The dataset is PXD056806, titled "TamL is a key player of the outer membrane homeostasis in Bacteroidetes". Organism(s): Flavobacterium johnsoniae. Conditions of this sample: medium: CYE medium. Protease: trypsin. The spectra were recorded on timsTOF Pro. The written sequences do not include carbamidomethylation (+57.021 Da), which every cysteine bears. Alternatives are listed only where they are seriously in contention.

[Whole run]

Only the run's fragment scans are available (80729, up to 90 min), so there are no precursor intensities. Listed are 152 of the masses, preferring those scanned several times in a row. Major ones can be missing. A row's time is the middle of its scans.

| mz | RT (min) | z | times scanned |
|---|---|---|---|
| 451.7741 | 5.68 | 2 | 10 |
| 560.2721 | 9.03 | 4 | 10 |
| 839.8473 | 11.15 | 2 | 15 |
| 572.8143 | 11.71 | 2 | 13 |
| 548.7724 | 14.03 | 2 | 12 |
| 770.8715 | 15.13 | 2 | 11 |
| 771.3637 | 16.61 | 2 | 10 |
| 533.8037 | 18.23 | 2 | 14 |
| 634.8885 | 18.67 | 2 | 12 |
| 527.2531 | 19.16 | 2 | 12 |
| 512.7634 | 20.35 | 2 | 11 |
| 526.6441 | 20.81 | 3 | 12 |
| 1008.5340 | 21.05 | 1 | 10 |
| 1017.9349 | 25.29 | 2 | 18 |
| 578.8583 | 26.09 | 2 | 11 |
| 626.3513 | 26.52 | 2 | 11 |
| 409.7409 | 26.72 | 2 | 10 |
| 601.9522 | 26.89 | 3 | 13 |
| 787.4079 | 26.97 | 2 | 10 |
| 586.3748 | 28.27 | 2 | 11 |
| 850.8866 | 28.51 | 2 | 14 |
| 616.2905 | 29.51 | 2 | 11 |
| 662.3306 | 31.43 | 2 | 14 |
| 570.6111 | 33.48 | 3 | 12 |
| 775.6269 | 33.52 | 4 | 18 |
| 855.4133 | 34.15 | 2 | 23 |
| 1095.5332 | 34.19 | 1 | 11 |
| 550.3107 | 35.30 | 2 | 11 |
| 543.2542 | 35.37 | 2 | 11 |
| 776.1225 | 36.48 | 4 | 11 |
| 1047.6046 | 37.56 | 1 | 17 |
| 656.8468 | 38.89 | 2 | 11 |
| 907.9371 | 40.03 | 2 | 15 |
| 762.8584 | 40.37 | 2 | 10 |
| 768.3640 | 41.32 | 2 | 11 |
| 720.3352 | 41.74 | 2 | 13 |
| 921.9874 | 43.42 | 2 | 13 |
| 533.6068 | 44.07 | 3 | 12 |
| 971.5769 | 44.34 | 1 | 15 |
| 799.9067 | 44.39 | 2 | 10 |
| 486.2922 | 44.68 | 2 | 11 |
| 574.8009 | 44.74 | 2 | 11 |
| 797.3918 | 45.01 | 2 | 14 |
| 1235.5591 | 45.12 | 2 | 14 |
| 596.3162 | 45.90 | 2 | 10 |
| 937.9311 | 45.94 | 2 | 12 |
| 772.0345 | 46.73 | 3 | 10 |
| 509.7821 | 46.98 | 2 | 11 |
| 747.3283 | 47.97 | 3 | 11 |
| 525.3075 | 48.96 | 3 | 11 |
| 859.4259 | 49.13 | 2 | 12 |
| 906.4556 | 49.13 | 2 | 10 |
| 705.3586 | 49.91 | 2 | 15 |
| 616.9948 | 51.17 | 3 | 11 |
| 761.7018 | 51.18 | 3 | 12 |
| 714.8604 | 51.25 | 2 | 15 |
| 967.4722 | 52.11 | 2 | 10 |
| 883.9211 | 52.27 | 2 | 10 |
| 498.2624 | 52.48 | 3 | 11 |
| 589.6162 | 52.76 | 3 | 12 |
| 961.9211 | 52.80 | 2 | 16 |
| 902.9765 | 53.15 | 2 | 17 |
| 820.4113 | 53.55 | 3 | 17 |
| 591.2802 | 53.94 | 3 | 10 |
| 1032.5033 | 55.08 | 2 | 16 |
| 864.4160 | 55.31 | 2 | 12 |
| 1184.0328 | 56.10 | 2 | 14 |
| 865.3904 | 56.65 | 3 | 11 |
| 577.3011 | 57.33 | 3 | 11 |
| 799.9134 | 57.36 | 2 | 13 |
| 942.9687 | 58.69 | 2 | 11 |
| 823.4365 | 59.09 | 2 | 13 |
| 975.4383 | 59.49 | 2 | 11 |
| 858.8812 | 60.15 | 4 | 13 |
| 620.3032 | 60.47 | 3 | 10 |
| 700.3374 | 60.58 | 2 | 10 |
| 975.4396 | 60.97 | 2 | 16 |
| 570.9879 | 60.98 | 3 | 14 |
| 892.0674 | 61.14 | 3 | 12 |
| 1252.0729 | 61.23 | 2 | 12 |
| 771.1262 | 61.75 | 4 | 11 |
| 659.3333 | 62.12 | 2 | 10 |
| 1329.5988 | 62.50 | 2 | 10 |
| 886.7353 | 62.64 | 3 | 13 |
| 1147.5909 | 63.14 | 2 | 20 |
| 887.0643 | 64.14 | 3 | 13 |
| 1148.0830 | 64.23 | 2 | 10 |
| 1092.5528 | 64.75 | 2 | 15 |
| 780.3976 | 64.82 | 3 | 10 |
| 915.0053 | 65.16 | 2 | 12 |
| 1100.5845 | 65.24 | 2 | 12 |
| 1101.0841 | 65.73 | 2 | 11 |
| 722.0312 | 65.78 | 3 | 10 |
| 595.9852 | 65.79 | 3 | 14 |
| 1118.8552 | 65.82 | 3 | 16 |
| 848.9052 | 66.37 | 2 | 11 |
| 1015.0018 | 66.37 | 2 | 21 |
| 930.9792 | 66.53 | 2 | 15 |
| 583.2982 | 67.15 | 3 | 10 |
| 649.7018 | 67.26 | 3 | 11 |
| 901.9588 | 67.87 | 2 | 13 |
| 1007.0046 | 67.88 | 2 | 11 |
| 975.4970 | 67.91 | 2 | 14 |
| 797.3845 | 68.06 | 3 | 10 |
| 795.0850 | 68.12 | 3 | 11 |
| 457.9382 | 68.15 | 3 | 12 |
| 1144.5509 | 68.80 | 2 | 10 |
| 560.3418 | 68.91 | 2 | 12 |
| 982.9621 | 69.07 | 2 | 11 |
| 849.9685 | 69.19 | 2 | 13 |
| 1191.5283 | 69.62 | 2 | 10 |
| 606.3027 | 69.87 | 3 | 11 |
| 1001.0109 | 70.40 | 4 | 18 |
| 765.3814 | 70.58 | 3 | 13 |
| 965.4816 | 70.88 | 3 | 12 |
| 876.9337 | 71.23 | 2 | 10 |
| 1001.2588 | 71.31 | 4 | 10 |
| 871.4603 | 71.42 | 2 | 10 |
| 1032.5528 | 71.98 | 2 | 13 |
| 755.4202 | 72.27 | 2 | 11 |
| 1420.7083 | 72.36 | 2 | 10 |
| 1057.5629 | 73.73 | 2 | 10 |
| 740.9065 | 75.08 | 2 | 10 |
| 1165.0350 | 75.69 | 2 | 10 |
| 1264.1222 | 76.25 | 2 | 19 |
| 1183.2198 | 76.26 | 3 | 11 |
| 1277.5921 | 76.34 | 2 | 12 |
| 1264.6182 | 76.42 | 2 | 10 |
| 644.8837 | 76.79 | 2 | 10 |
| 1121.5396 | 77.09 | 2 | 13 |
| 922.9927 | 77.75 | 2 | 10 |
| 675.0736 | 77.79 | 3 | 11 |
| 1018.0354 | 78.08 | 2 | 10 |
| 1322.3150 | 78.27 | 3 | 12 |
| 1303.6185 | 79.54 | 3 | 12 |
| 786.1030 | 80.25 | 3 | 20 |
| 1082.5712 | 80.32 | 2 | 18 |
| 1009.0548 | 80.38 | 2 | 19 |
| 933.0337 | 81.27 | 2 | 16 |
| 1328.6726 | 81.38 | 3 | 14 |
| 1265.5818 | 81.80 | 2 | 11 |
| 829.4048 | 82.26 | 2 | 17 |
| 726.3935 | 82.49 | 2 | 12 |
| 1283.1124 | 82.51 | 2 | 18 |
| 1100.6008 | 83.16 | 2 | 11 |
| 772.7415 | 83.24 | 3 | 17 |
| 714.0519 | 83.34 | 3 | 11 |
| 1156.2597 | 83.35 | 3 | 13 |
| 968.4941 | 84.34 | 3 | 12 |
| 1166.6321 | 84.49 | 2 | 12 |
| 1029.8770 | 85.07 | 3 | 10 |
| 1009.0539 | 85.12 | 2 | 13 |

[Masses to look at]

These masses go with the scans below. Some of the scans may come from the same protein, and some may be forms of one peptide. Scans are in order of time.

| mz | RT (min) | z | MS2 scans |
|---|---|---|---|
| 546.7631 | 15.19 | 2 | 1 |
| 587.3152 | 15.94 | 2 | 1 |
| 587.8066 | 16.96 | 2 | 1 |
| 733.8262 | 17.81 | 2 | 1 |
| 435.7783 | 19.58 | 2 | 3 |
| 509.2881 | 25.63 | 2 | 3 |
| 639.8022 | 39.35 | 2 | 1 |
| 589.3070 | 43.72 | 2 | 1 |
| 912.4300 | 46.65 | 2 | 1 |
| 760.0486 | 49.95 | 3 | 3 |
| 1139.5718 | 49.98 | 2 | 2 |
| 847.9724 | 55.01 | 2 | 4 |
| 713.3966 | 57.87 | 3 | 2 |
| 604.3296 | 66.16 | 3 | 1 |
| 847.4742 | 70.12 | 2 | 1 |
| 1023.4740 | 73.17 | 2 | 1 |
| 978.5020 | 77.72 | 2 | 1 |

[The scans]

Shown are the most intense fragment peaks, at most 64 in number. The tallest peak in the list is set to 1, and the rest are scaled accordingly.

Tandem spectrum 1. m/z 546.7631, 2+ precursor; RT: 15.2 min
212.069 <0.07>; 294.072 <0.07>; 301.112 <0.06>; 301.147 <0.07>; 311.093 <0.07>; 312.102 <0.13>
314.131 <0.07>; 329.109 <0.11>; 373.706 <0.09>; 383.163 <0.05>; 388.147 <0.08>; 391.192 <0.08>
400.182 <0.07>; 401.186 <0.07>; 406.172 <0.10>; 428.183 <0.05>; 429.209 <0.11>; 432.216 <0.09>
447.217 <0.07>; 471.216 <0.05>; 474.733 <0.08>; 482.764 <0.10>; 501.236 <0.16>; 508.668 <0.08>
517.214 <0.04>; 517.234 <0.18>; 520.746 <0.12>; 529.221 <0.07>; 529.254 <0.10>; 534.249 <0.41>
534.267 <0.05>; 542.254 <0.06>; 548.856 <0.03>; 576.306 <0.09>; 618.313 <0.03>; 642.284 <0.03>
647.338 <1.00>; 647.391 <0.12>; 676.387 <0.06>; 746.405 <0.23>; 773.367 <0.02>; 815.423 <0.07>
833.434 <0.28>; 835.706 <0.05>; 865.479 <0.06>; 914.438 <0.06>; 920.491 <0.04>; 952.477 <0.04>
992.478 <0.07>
Assignments: 447.22 is y4, 534.25 is y5, 647.34 is y6, 746.41 is y7, 373.71 is y7^2, 833.43 is y8, 301.15 is y3-17, 429.21 is y4-18, 517.23 is y5-17, 815.42 is y8-18, 329.11 is b4-18, 428.18 is b5-18, 301.11 is int. EGN, 388.15 is int. SEGN
Candidate: DGSSVLSEGNK
P(correct): 0.99
Competing matches: none in contention

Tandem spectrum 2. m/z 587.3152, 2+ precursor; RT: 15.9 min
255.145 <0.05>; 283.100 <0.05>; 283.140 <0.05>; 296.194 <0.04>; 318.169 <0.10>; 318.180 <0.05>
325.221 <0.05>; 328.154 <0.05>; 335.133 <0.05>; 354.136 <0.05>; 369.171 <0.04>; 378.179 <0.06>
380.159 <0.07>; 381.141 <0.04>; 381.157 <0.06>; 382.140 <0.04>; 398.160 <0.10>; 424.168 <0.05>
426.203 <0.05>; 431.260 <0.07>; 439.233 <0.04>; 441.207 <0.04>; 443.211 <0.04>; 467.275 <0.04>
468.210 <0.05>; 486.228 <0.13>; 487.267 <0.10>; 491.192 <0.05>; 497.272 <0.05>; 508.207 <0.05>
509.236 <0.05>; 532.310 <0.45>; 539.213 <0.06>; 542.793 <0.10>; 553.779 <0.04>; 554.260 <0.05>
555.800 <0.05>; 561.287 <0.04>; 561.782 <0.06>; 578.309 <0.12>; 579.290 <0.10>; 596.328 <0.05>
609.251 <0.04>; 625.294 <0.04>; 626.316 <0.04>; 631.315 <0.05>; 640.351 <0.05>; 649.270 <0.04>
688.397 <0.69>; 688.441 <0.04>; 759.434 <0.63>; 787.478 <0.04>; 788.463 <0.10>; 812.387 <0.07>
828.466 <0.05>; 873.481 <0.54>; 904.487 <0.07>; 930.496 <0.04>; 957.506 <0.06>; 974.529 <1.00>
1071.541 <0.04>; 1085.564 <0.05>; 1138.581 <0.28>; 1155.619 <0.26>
Assignments: 318.18 is y3, 431.26 is y4, 532.31 is y5, 688.40 is y7, 759.43 is y8, 873.48 is y9, 974.53 is y10, 486.23 is b5, 957.51 is y10-17, 1085.56 is y11-17, 542.79 is y11-18^2, 283.14 is b3-18, 398.16 is b4-17, 625.29 is b7-17, 578.31 is prec-18^2
Candidate: AQTNAGVTLNGK
P(correct): 0.99
Competing matches: none in contention

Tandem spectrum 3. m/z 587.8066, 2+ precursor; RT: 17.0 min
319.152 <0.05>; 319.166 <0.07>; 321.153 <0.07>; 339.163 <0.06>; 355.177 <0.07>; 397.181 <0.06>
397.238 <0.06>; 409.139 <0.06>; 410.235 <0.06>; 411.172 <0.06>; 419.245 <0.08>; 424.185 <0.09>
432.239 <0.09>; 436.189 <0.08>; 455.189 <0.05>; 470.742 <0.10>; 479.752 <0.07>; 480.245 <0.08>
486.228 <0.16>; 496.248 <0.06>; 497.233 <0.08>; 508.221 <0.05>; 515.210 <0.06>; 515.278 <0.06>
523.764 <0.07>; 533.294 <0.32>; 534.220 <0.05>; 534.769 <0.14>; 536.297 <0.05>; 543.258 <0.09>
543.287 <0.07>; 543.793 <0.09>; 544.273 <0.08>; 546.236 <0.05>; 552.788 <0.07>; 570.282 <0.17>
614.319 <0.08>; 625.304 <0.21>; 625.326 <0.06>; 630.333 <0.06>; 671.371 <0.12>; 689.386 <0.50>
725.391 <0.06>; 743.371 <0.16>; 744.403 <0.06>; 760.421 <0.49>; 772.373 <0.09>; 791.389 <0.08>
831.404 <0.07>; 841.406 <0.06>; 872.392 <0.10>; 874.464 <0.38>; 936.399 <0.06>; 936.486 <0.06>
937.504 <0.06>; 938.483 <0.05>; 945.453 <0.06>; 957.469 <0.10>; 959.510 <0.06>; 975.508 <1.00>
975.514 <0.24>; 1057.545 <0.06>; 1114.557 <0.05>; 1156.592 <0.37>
Against scan 2, the neutral mass is about 0.98 Da heavier. Shared peaks include scan 2's b5. Moved by the same mass: that scan's y3 to 319.17, y4 to 432.24, y5 to 533.29, y7 to 689.39, y8 to 760.42.
Assignments: 319.17 is y3, 432.24 is y4, 533.29 is y5, 689.39 is y7, 760.42 is y8, 874.46 is y9, 975.51 is y10, 486.23 is b5, 543.26 is b6, 743.37 is b8, 515.28 is y5-18, 671.37 is y7-18, 479.75 is y10-17^2, 543.29 is y11-18^2, 397.18 is b4-18, 625.30 is b7-17, 543.79 is y11-18^2 iso1
Candidate: AQTNAGVTLN(deam)GK
P(correct): 0.95
Competing matches: none in contention

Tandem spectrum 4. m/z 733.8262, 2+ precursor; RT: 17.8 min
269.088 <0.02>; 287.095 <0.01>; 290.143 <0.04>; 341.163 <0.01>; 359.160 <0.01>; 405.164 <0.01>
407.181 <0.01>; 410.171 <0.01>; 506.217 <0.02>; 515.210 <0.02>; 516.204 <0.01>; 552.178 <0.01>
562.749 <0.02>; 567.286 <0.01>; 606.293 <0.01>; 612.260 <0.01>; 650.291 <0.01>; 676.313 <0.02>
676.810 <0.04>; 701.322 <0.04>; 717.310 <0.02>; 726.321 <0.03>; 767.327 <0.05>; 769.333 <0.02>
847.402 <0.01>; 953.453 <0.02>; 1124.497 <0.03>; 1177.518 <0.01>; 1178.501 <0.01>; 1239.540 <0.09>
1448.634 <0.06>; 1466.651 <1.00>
Assignments: 290.14 is y2, 506.22 is y4, 767.33 is y6, 1124.50 is y10, 562.75 is y10^2, 676.31 is y12^2, 515.21 is b5, 847.40 is b8, 1177.52 is b11, 1466.65 is prec
Candidate: DLNGDGKFNTDDR
P(correct): 0.90
Competing matches: none in contention

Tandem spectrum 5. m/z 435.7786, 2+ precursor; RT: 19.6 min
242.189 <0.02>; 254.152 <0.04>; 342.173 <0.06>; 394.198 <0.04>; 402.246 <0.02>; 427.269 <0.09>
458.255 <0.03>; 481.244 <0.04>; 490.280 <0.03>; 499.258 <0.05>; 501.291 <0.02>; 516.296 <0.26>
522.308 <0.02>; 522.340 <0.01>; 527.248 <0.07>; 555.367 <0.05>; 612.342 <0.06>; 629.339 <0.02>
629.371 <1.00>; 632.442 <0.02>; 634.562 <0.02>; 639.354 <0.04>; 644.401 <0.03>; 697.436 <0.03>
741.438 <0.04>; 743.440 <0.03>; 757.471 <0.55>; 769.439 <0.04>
Assignments: 402.25 is y3, 516.30 is y4, 629.37 is y5, 757.47 is y6, 242.19 is b2, 499.26 is y4-17, 612.34 is y5-17, 427.27 is prec-17^2
Candidate: LKINNLR
P(correct): 0.98
Competing matches: none in contention

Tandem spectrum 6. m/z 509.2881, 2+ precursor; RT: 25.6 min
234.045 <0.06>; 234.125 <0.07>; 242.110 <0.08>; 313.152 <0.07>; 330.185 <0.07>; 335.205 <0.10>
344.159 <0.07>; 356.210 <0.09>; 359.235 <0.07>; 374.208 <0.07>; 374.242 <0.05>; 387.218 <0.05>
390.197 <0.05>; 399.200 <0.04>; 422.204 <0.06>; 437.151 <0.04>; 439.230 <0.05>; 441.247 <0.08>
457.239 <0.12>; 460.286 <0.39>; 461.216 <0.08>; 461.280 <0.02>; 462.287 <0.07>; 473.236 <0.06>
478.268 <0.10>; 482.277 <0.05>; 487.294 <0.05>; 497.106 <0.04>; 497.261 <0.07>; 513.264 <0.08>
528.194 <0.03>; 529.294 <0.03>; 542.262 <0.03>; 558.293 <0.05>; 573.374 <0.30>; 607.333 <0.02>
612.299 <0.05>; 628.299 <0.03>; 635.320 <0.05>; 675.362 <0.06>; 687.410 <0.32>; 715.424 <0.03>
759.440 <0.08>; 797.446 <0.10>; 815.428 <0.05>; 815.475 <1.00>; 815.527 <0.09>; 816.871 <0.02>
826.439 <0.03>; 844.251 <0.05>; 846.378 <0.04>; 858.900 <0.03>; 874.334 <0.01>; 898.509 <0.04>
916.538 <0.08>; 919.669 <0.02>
Assignments: 359.24 is y3, 460.29 is y4, 573.37 is y5, 687.41 is y6, 815.48 is y8, 916.54 is y9, 558.29 is b6, 335.21 is y6-18^2, 898.51 is y9-18, 242.11 is b3-18, 313.15 is b4-18, 826.44 is b9-17, 344.16 is int. TGAN
Candidate: TTGANITIAR
P(correct): 0.99
Competing matches: none in contention

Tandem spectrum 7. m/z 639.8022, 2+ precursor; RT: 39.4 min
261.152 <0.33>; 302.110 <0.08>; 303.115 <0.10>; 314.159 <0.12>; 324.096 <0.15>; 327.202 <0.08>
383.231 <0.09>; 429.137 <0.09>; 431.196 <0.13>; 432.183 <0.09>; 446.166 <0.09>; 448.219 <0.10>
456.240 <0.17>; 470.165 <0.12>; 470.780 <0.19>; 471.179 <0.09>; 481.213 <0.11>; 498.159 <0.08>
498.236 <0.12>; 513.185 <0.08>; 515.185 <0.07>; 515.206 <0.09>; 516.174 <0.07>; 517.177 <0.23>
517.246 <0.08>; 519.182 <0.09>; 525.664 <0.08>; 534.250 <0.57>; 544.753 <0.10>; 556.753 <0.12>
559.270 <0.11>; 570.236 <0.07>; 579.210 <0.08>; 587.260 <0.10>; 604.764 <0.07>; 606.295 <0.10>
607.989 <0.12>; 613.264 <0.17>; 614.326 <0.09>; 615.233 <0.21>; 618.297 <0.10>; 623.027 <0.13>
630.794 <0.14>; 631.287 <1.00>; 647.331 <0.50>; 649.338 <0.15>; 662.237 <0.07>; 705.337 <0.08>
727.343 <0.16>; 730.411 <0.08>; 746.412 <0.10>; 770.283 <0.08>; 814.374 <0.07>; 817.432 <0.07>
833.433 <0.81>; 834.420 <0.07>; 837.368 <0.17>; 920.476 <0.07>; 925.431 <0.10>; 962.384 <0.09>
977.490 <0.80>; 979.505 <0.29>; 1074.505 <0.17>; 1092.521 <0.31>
Against scan 1, this peptide measures about 186.08 Da heavier. The peaks in common include scan 1's y5, y6, y7 and y8.
Assignments: 261.15 is y2, 534.25 is y5, 647.33 is y6, 746.41 is y7, 833.43 is y8, 920.48 is y9, 977.49 is y10, 1092.52 is y11, 302.11 is b2, 446.17 is b4, 1074.51 is y11-18, 515.19 is b5-18, 727.34 is b7-18, 814.37 is b8-18, 630.79 is prec-18^2, 631.29 is prec-17^2
Candidate: WDGSSVLSEGNK
P(correct): 0.99
Competing matches: none in contention

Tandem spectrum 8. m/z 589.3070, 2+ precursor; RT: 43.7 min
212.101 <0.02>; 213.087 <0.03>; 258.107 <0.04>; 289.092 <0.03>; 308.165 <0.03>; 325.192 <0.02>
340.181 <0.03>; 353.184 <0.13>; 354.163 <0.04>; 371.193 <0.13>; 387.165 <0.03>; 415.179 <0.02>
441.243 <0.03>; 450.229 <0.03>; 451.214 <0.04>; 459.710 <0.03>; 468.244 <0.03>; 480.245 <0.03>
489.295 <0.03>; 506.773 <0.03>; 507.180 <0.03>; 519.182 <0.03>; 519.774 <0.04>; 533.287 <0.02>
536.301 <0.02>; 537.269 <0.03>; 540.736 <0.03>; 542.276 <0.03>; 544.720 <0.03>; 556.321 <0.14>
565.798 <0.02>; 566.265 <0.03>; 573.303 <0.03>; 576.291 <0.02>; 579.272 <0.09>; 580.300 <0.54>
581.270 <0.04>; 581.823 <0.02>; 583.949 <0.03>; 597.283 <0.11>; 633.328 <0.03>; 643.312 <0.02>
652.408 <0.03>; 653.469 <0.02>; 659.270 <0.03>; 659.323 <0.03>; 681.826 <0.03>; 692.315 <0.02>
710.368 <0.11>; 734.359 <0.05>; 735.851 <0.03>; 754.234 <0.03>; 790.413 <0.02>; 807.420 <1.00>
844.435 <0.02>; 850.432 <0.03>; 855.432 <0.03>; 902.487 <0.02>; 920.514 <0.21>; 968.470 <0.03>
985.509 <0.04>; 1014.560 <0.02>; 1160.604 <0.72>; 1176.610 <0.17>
Assignments: 597.28 is y5, 807.42 is y7, 920.51 is y8, 258.11 is b2, 371.19 is b3, 468.24 is b4, 710.37 is b6, 579.27 is y5-18, 902.49 is y8-18, 353.18 is b3-18, 354.16 is b3-17, 450.23 is b4-18, 451.21 is b4-17, 850.43 is b8-18, 580.30 is prec-18^2
Candidate: QELPLETGYK
P(correct): 0.99
Competing matches: none in contention

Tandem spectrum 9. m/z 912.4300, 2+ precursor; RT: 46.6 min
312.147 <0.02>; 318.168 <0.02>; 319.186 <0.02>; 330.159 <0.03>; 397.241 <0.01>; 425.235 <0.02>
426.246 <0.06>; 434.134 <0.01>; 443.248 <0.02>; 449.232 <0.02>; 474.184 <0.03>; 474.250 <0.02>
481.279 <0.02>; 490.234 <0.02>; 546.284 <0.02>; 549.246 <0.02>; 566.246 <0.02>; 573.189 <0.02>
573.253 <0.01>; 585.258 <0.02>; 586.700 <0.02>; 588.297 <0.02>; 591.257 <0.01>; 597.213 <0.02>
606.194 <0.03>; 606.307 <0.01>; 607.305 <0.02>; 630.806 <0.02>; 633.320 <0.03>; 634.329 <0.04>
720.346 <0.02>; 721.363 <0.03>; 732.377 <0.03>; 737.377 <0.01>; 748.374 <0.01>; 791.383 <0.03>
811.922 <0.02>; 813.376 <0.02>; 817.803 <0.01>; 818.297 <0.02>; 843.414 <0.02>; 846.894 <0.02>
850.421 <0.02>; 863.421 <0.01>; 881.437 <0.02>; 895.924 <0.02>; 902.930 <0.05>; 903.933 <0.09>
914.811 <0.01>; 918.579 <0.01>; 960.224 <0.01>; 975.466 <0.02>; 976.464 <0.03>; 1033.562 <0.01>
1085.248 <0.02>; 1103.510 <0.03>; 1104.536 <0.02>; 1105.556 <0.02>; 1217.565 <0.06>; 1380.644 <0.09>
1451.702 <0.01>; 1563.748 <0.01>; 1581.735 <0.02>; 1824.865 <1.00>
Assignments: 318.17 is y3, 546.28 is y5, 633.32 is y6, 732.38 is y7, 975.47 is y9, 1103.51 is y10, 1217.57 is y11, 1380.64 is y12, 330.16 is b3, 443.25 is b4, 606.31 is b5, 720.35 is b6, 843.41 is y8-17, 1563.75 is y14-17, 846.89 is y15-17^2, 312.15 is b3-18, 425.24 is b4-18, 588.30 is b5-18, 902.93 is prec-18^2, 607.31 is b5 iso1, 634.33 is y6 iso1, 976.46 is y9 iso1
Candidate: LESIYNQDQVSDIGNK picked at isotope +1
P(correct): 0.85
Competing matches: none in contention

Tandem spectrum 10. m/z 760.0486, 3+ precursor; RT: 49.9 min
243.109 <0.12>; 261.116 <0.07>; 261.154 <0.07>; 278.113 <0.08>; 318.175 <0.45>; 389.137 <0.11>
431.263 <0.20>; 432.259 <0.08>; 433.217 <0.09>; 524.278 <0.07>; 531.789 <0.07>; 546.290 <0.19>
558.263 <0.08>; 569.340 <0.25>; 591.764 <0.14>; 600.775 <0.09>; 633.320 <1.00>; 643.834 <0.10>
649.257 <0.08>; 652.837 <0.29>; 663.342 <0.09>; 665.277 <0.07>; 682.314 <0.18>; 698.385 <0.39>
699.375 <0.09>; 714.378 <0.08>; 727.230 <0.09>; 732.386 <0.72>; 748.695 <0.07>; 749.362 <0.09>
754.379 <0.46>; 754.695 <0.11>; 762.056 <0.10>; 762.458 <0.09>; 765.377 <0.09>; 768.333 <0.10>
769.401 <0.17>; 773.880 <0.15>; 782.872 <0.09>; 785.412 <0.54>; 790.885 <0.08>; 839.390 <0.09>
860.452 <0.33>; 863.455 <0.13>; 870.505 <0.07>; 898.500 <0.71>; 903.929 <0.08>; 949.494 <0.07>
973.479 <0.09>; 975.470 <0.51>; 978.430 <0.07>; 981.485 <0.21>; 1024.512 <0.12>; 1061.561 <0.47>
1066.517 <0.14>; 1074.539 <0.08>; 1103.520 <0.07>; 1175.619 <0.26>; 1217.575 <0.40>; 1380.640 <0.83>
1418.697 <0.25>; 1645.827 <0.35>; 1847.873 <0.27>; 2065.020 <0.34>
Assignments: 261.15 is y2, 318.18 is y3, 431.26 is y4, 546.29 is y5, 633.32 is y6, 732.39 is y7, 860.45 is y8, 975.47 is y9, 1103.52 is y10, 1217.58 is y11, 1380.64 is y12, 790.89 is y14^2, 2065.02 is y18, 569.34 is b5, 698.39 is b6, 785.41 is b7, 898.50 is b8, 1061.56 is b9, 1175.62 is b10, 1418.70 is b12, 773.88 is b13^2, 1645.83 is b14, 1847.87 is b16, 1066.52 is b19^2, 714.38 is y7-18, 600.78 is y11-17^2, 682.31 is y12-17^2, 1024.51 is y18-17^2, 643.83 is b11-17^2, 765.38 is b13-17^2, 870.51 is a8, 754.38 is prec-17^3, 243.11 is int. NQ, 278.11 is int. YN
Candidate: NVNKLESIYNQDQVSDIGNK
P(correct): 0.99
Competing matches: none in contention

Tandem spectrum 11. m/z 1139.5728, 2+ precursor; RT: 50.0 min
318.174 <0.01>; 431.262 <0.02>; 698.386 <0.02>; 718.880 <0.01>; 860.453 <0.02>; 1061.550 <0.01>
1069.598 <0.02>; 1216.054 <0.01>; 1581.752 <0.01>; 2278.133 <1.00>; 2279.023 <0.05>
Same neutral mass as scan 10, in a different charge state and at about the same time. The peaks in common include that scan's b6, b9, y3, y4 and y8.
Assignments: 318.17 is y3, 431.26 is y4, 860.45 is y8, 698.39 is b6, 1061.55 is b9, 2278.13 is prec
Candidate: NVNKLESIYNQDQVSDIGNK
P(correct): 0.90
Competing matches: none in contention

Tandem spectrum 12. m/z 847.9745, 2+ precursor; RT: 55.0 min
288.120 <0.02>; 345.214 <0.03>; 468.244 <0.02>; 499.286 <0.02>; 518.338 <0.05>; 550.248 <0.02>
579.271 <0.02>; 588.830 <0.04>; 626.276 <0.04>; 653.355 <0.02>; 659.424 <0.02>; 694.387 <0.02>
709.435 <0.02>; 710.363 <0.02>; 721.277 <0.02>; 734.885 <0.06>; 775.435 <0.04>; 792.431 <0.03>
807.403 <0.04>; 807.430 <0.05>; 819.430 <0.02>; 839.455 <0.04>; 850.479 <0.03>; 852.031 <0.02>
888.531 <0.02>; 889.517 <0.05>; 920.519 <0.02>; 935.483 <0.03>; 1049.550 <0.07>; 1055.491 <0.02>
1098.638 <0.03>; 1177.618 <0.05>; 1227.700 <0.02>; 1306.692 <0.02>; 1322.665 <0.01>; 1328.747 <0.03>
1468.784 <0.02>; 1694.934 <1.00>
Compared with scan 8, the neutral mass is about 517.34 Da heavier. Recurring here: that scan's y7 and y8. Moved by the same mass: that scan's b2 to 775.44 (b6 here), b3 to 888.53 (b7 here), b6 to 1227.70 (b10 here).
Assignments: 468.24 is y4, 710.36 is y6, 807.43 is y7, 920.52 is y8, 1049.55 is y9, 1177.62 is y10, 653.36 is y11^2, 1468.78 is y12, 734.89 is y12^2, 518.34 is b4, 775.44 is b6, 888.53 is b7, 1098.64 is b9, 1227.70 is b10, 1328.75 is b11, 579.27 is y5-18, 839.46 is prec-17^2, 1694.93 is prec, 288.12 is int. ETG, 499.29 is int. KQEL
Candidate: LIYKQELPLETGYK
P(correct): 0.99
Competing matches: none in contention

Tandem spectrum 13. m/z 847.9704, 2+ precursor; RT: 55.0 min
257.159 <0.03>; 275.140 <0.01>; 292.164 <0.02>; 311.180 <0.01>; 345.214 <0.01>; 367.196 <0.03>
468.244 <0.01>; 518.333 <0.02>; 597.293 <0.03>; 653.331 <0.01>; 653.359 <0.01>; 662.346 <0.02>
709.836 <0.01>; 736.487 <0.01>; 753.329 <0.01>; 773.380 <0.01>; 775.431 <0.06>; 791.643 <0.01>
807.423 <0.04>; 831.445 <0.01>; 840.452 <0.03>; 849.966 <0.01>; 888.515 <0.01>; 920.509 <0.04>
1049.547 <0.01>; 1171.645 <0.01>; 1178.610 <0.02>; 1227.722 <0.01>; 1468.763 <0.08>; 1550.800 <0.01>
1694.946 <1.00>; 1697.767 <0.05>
Same precursor as scan 12 and at about the same time. Shared peaks include scan 12's b6, b7, y4, y7, y8, y9, y11^2 and y12.
Assignments: 367.20 is y3, 468.24 is y4, 597.29 is y5, 807.42 is y7, 920.51 is y8, 1049.55 is y9, 653.36 is y11^2, 1468.76 is y12, 518.33 is b4, 775.43 is b6, 888.52 is b7, 292.16 is y2-18
Candidate: LIYKQELPLETGYK
P(correct): 0.99
Competing matches: none in contention

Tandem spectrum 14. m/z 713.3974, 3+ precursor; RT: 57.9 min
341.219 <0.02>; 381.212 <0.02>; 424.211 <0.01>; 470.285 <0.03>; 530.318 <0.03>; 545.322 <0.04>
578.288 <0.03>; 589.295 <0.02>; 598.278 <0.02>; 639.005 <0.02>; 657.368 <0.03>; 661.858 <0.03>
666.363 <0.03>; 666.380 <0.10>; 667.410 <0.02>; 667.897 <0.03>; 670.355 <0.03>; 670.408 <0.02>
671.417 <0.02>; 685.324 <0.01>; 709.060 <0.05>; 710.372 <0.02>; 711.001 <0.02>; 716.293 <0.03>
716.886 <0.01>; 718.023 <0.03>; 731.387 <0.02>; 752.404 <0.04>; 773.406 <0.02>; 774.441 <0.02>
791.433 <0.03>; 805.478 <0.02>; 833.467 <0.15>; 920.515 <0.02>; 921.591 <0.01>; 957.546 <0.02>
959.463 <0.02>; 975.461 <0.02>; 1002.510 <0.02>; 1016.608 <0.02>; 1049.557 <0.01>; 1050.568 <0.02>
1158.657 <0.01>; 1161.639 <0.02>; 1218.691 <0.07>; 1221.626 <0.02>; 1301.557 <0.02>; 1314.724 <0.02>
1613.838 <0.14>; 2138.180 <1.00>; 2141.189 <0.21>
Relative to scan 12, the neutral mass is about 443.24 Da heavier. Recurring here: scan 12's y6, y8 and y9. Moved by the same mass: scan 12's b6 to 1218.69 (b10 here).
Assignments: 710.37 is y6, 920.52 is y8, 1049.56 is y9, 791.43 is y13^2, 670.41 is b6, 833.47 is b7, 545.32 is b9^2, 1218.69 is b10, 666.38 is b11^2, 1314.72 is b11-17, 657.37 is b11-18^2, 2138.18 is prec, 1050.57 is y9 iso1
Candidate: LSDKLIYKQELPLETGYK
P(correct): 0.90
Competing matches: none in contention

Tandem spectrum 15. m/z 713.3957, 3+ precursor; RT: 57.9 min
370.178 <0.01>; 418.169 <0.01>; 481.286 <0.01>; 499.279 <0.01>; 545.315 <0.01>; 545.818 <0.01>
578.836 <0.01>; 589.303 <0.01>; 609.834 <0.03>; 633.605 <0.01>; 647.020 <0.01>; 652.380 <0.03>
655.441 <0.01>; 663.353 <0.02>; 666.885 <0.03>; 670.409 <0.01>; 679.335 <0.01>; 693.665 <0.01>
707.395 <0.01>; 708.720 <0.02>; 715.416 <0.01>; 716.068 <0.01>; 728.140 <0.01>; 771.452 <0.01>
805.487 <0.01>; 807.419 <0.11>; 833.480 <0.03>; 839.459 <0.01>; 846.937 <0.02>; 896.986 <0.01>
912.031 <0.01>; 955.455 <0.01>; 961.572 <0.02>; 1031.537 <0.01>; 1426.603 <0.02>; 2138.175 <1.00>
The same precursor as scan 14 and at about the same time. The peaks in common include scan 14's b6, b7 and b9^2.
Assignments: 807.42 is y7, 589.30 is y10^2, 912.03 is y15^2, 670.41 is b6, 833.48 is b7, 961.57 is b8, 481.29 is b8^2, 545.32 is b9^2, 609.83 is b10^2, 771.45 is b13^2, 1031.54 is y9-18, 839.46 is y14-17^2, 707.40 is prec-18^3, 545.82 is b9^2 iso1
Candidate: LSDKLIYKQELPLETGYK
P(correct): 0.90
Competing matches: none in contention

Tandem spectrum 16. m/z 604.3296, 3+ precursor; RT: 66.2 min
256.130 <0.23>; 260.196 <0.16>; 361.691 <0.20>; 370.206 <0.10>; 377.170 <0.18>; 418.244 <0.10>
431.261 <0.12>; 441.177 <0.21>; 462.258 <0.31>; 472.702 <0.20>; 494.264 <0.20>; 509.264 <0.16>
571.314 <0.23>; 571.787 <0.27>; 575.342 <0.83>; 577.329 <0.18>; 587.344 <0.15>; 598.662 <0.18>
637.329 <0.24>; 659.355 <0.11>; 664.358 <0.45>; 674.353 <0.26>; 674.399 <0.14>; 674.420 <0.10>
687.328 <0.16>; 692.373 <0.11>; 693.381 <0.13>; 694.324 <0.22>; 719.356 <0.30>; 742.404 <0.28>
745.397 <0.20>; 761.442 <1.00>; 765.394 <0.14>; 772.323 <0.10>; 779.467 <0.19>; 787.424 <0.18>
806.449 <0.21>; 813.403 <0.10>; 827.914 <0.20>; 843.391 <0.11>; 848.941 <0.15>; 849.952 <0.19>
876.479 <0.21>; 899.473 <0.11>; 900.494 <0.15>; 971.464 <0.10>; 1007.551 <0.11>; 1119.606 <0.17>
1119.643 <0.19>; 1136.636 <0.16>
Assignments: 260.20 is y2, 462.26 is y4, 575.34 is y5, 674.40 is y6, 761.44 is y7, 1119.64 is y11, 692.37 is b6, 876.48 is b8, 674.35 is b6-18, 787.42 is b7-18, 598.66 is prec-17^3
Candidate: ISKESFLASSSVISDLK
P(correct): 0.90
Competing matches: none in contention

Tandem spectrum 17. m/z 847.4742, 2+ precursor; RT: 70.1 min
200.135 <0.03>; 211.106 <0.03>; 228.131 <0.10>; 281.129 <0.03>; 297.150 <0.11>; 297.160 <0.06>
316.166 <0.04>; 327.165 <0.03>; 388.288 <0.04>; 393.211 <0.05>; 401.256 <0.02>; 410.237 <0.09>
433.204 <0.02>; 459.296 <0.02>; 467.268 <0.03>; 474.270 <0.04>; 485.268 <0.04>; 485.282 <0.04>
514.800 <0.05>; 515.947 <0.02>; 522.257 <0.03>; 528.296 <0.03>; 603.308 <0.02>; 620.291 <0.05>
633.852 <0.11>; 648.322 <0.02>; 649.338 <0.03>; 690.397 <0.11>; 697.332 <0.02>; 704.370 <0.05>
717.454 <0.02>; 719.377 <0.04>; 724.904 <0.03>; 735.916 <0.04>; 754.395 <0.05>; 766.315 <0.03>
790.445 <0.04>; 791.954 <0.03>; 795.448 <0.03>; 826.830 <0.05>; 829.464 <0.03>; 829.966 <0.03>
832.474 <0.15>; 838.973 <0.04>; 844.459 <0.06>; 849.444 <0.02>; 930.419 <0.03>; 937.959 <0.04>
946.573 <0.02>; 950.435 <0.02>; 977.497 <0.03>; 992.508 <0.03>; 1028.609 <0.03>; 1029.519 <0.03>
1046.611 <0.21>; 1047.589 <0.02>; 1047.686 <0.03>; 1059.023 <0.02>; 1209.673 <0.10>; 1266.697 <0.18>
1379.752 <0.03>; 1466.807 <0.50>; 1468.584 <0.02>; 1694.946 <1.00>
Assignments: 388.29 is y3, 717.45 is y6, 832.47 is y7, 1046.61 is y9, 1209.67 is y10, 1266.70 is y11, 633.85 is y11^2, 1379.75 is y12, 690.40 is y12^2, 1466.81 is y13, 790.45 is y14^2, 228.13 is b2, 485.27 is b5, 977.50 is b9, 1028.61 is y9-18, 514.80 is y9-18^2, 724.90 is y13-18^2, 211.11 is b2-17, 297.16 is b3-18, 410.24 is b4-18, 467.27 is b5-18, 844.46 is b8-18, 200.14 is a2, 838.97 is prec-17^2
Candidate: NISLGYTLDSELLKK
P(correct): 0.99
Competing matches: none in contention

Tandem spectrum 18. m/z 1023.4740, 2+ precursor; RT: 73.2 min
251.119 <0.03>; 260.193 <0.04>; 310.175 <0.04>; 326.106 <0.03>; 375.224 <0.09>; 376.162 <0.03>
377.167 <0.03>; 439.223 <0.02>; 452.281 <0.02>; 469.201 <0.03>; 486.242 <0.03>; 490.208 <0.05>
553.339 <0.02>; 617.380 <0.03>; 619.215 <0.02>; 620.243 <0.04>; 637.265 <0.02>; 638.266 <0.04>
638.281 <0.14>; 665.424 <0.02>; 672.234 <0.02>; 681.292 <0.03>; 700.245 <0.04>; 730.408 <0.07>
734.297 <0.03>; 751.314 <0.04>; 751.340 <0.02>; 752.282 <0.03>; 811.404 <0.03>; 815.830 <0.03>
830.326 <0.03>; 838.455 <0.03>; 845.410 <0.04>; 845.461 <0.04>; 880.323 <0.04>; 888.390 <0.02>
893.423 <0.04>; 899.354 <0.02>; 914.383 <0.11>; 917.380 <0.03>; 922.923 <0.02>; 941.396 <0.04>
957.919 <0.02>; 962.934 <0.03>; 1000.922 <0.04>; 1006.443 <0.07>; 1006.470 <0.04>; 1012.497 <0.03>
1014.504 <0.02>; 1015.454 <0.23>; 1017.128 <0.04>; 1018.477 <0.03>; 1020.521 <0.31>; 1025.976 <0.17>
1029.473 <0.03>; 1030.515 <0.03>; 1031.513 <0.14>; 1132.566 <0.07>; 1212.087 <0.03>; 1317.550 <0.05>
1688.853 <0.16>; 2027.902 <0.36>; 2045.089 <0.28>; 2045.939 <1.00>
Assignments: 260.19 is y2, 375.22 is y3, 730.41 is y6, 1031.51 is y8, 1132.57 is y9, 376.16 is b3, 490.21 is b4, 637.27 is b5, 751.31 is b6, 914.38 is b7, 1014.50 is y8-17, 620.24 is b5-17, 734.30 is b6-17, 2045.94 is prec
Candidate: NFNNFNYTWDNQIDLK
P(correct): 0.99
Competing matches: none in contention

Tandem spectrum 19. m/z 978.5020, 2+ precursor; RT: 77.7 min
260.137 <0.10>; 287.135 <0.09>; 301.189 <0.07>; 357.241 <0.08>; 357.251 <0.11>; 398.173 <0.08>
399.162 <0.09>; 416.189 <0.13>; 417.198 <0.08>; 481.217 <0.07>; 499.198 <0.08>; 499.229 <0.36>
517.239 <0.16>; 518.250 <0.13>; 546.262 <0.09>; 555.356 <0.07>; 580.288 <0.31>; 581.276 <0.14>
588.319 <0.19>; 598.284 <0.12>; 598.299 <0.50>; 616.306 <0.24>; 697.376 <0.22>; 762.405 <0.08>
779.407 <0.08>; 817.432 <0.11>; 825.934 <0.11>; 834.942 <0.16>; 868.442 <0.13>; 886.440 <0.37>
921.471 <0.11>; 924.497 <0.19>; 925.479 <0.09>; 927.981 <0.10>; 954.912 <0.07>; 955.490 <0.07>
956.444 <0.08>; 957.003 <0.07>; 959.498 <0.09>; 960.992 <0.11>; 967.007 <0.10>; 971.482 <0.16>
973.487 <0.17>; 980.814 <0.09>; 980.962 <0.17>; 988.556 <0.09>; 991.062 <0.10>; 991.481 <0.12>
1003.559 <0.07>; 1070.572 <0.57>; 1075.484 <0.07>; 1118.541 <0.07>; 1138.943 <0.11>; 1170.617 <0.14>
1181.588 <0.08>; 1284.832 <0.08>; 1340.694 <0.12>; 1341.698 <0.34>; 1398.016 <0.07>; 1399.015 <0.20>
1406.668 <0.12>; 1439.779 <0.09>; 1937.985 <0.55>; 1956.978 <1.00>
Assignments: 357.25 is y3, 1070.57 is y8, 1340.69 is y11, 1439.78 is y12, 834.94 is y14^2, 927.98 is y15^2, 416.19 is b3, 517.24 is b4, 616.31 is b5, 886.44 is b8, 762.41 is y13-17^2, 825.93 is y14-18^2, 399.16 is b3-17, 499.23 is b4-18, 598.30 is b5-18, 868.44 is b8-18, 260.14 is a2
Candidate: TWQTVGNVFFQYQPLK
P(correct): 0.90
Competing matches: none in contention

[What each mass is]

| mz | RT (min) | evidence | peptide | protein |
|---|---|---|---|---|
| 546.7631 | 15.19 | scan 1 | DGSSVLSEGNK | SusC-like TonB-dependent receptor (A5FC08) |
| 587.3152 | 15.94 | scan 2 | AQTNAGVTLNGK | SusC-like TonB-dependent receptor (A5FC08) |
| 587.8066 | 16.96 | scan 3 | AQTNAGVTLN(deam)GK | SusC-like TonB-dependent receptor (A5FC08) |
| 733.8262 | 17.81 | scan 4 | DLNGDGKFNTDDR | SusC-like TonB-dependent receptor (A5FC08) |
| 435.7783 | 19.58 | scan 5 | LKINNLR | SusC-like TonB-dependent receptor (A5FC08) |
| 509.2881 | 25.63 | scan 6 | TTGANITIAR | SusC-like TonB-dependent receptor (A5FC08) |
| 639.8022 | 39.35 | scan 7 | WDGSSVLSEGNK | SusC-like TonB-dependent receptor (A5FC08) |
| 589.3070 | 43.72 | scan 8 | QELPLETGYK | SusC-like TonB-dependent receptor (A5FC08) |
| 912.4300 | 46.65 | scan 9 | LESIYNQDQVSDIGNK picked at isotope +1 | SusC-like TonB-dependent receptor (A5FC08) |
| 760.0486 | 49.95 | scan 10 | NVNKLESIYNQDQVSDIGNK | SusC-like TonB-dependent receptor (A5FC08) |
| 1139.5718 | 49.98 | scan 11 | NVNKLESIYNQDQVSDIGNK | SusC-like TonB-dependent receptor (A5FC08) |
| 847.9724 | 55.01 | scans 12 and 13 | LIYKQELPLETGYK | SusC-like TonB-dependent receptor (A5FC08) |
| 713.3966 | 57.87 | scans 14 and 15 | LSDKLIYKQELPLETGYK | SusC-like TonB-dependent receptor (A5FC08) |
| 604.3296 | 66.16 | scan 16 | ISKESFLASSSVISDLK | SusC-like TonB-dependent receptor (A5FC08) |
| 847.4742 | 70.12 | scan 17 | NISLGYTLDSELLKK | SusC-like TonB-dependent receptor (A5FC08) |
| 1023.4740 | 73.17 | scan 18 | NFNNFNYTWDNQIDLK | SusC-like TonB-dependent receptor (A5FC08) |
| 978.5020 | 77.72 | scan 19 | TWQTVGNVFFQYQPLK | SusC-like TonB-dependent receptor (A5FC08) |

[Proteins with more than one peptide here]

- Scans 1, 2, 3, 4, 5, 6, 7, 8, 9, 10, 11, 12, 13, 14, 15, 16, 17, 18 and 19: 15 peptides of SusC-like TonB-dependent receptor (Fjoh_4255, A5FC08). These scans cover residues 377-386, 460-475, 498-509, 516-531, 614-625, 638-654, 733-750, 789-808, 849-861 and 969-990 of its 1034 residues.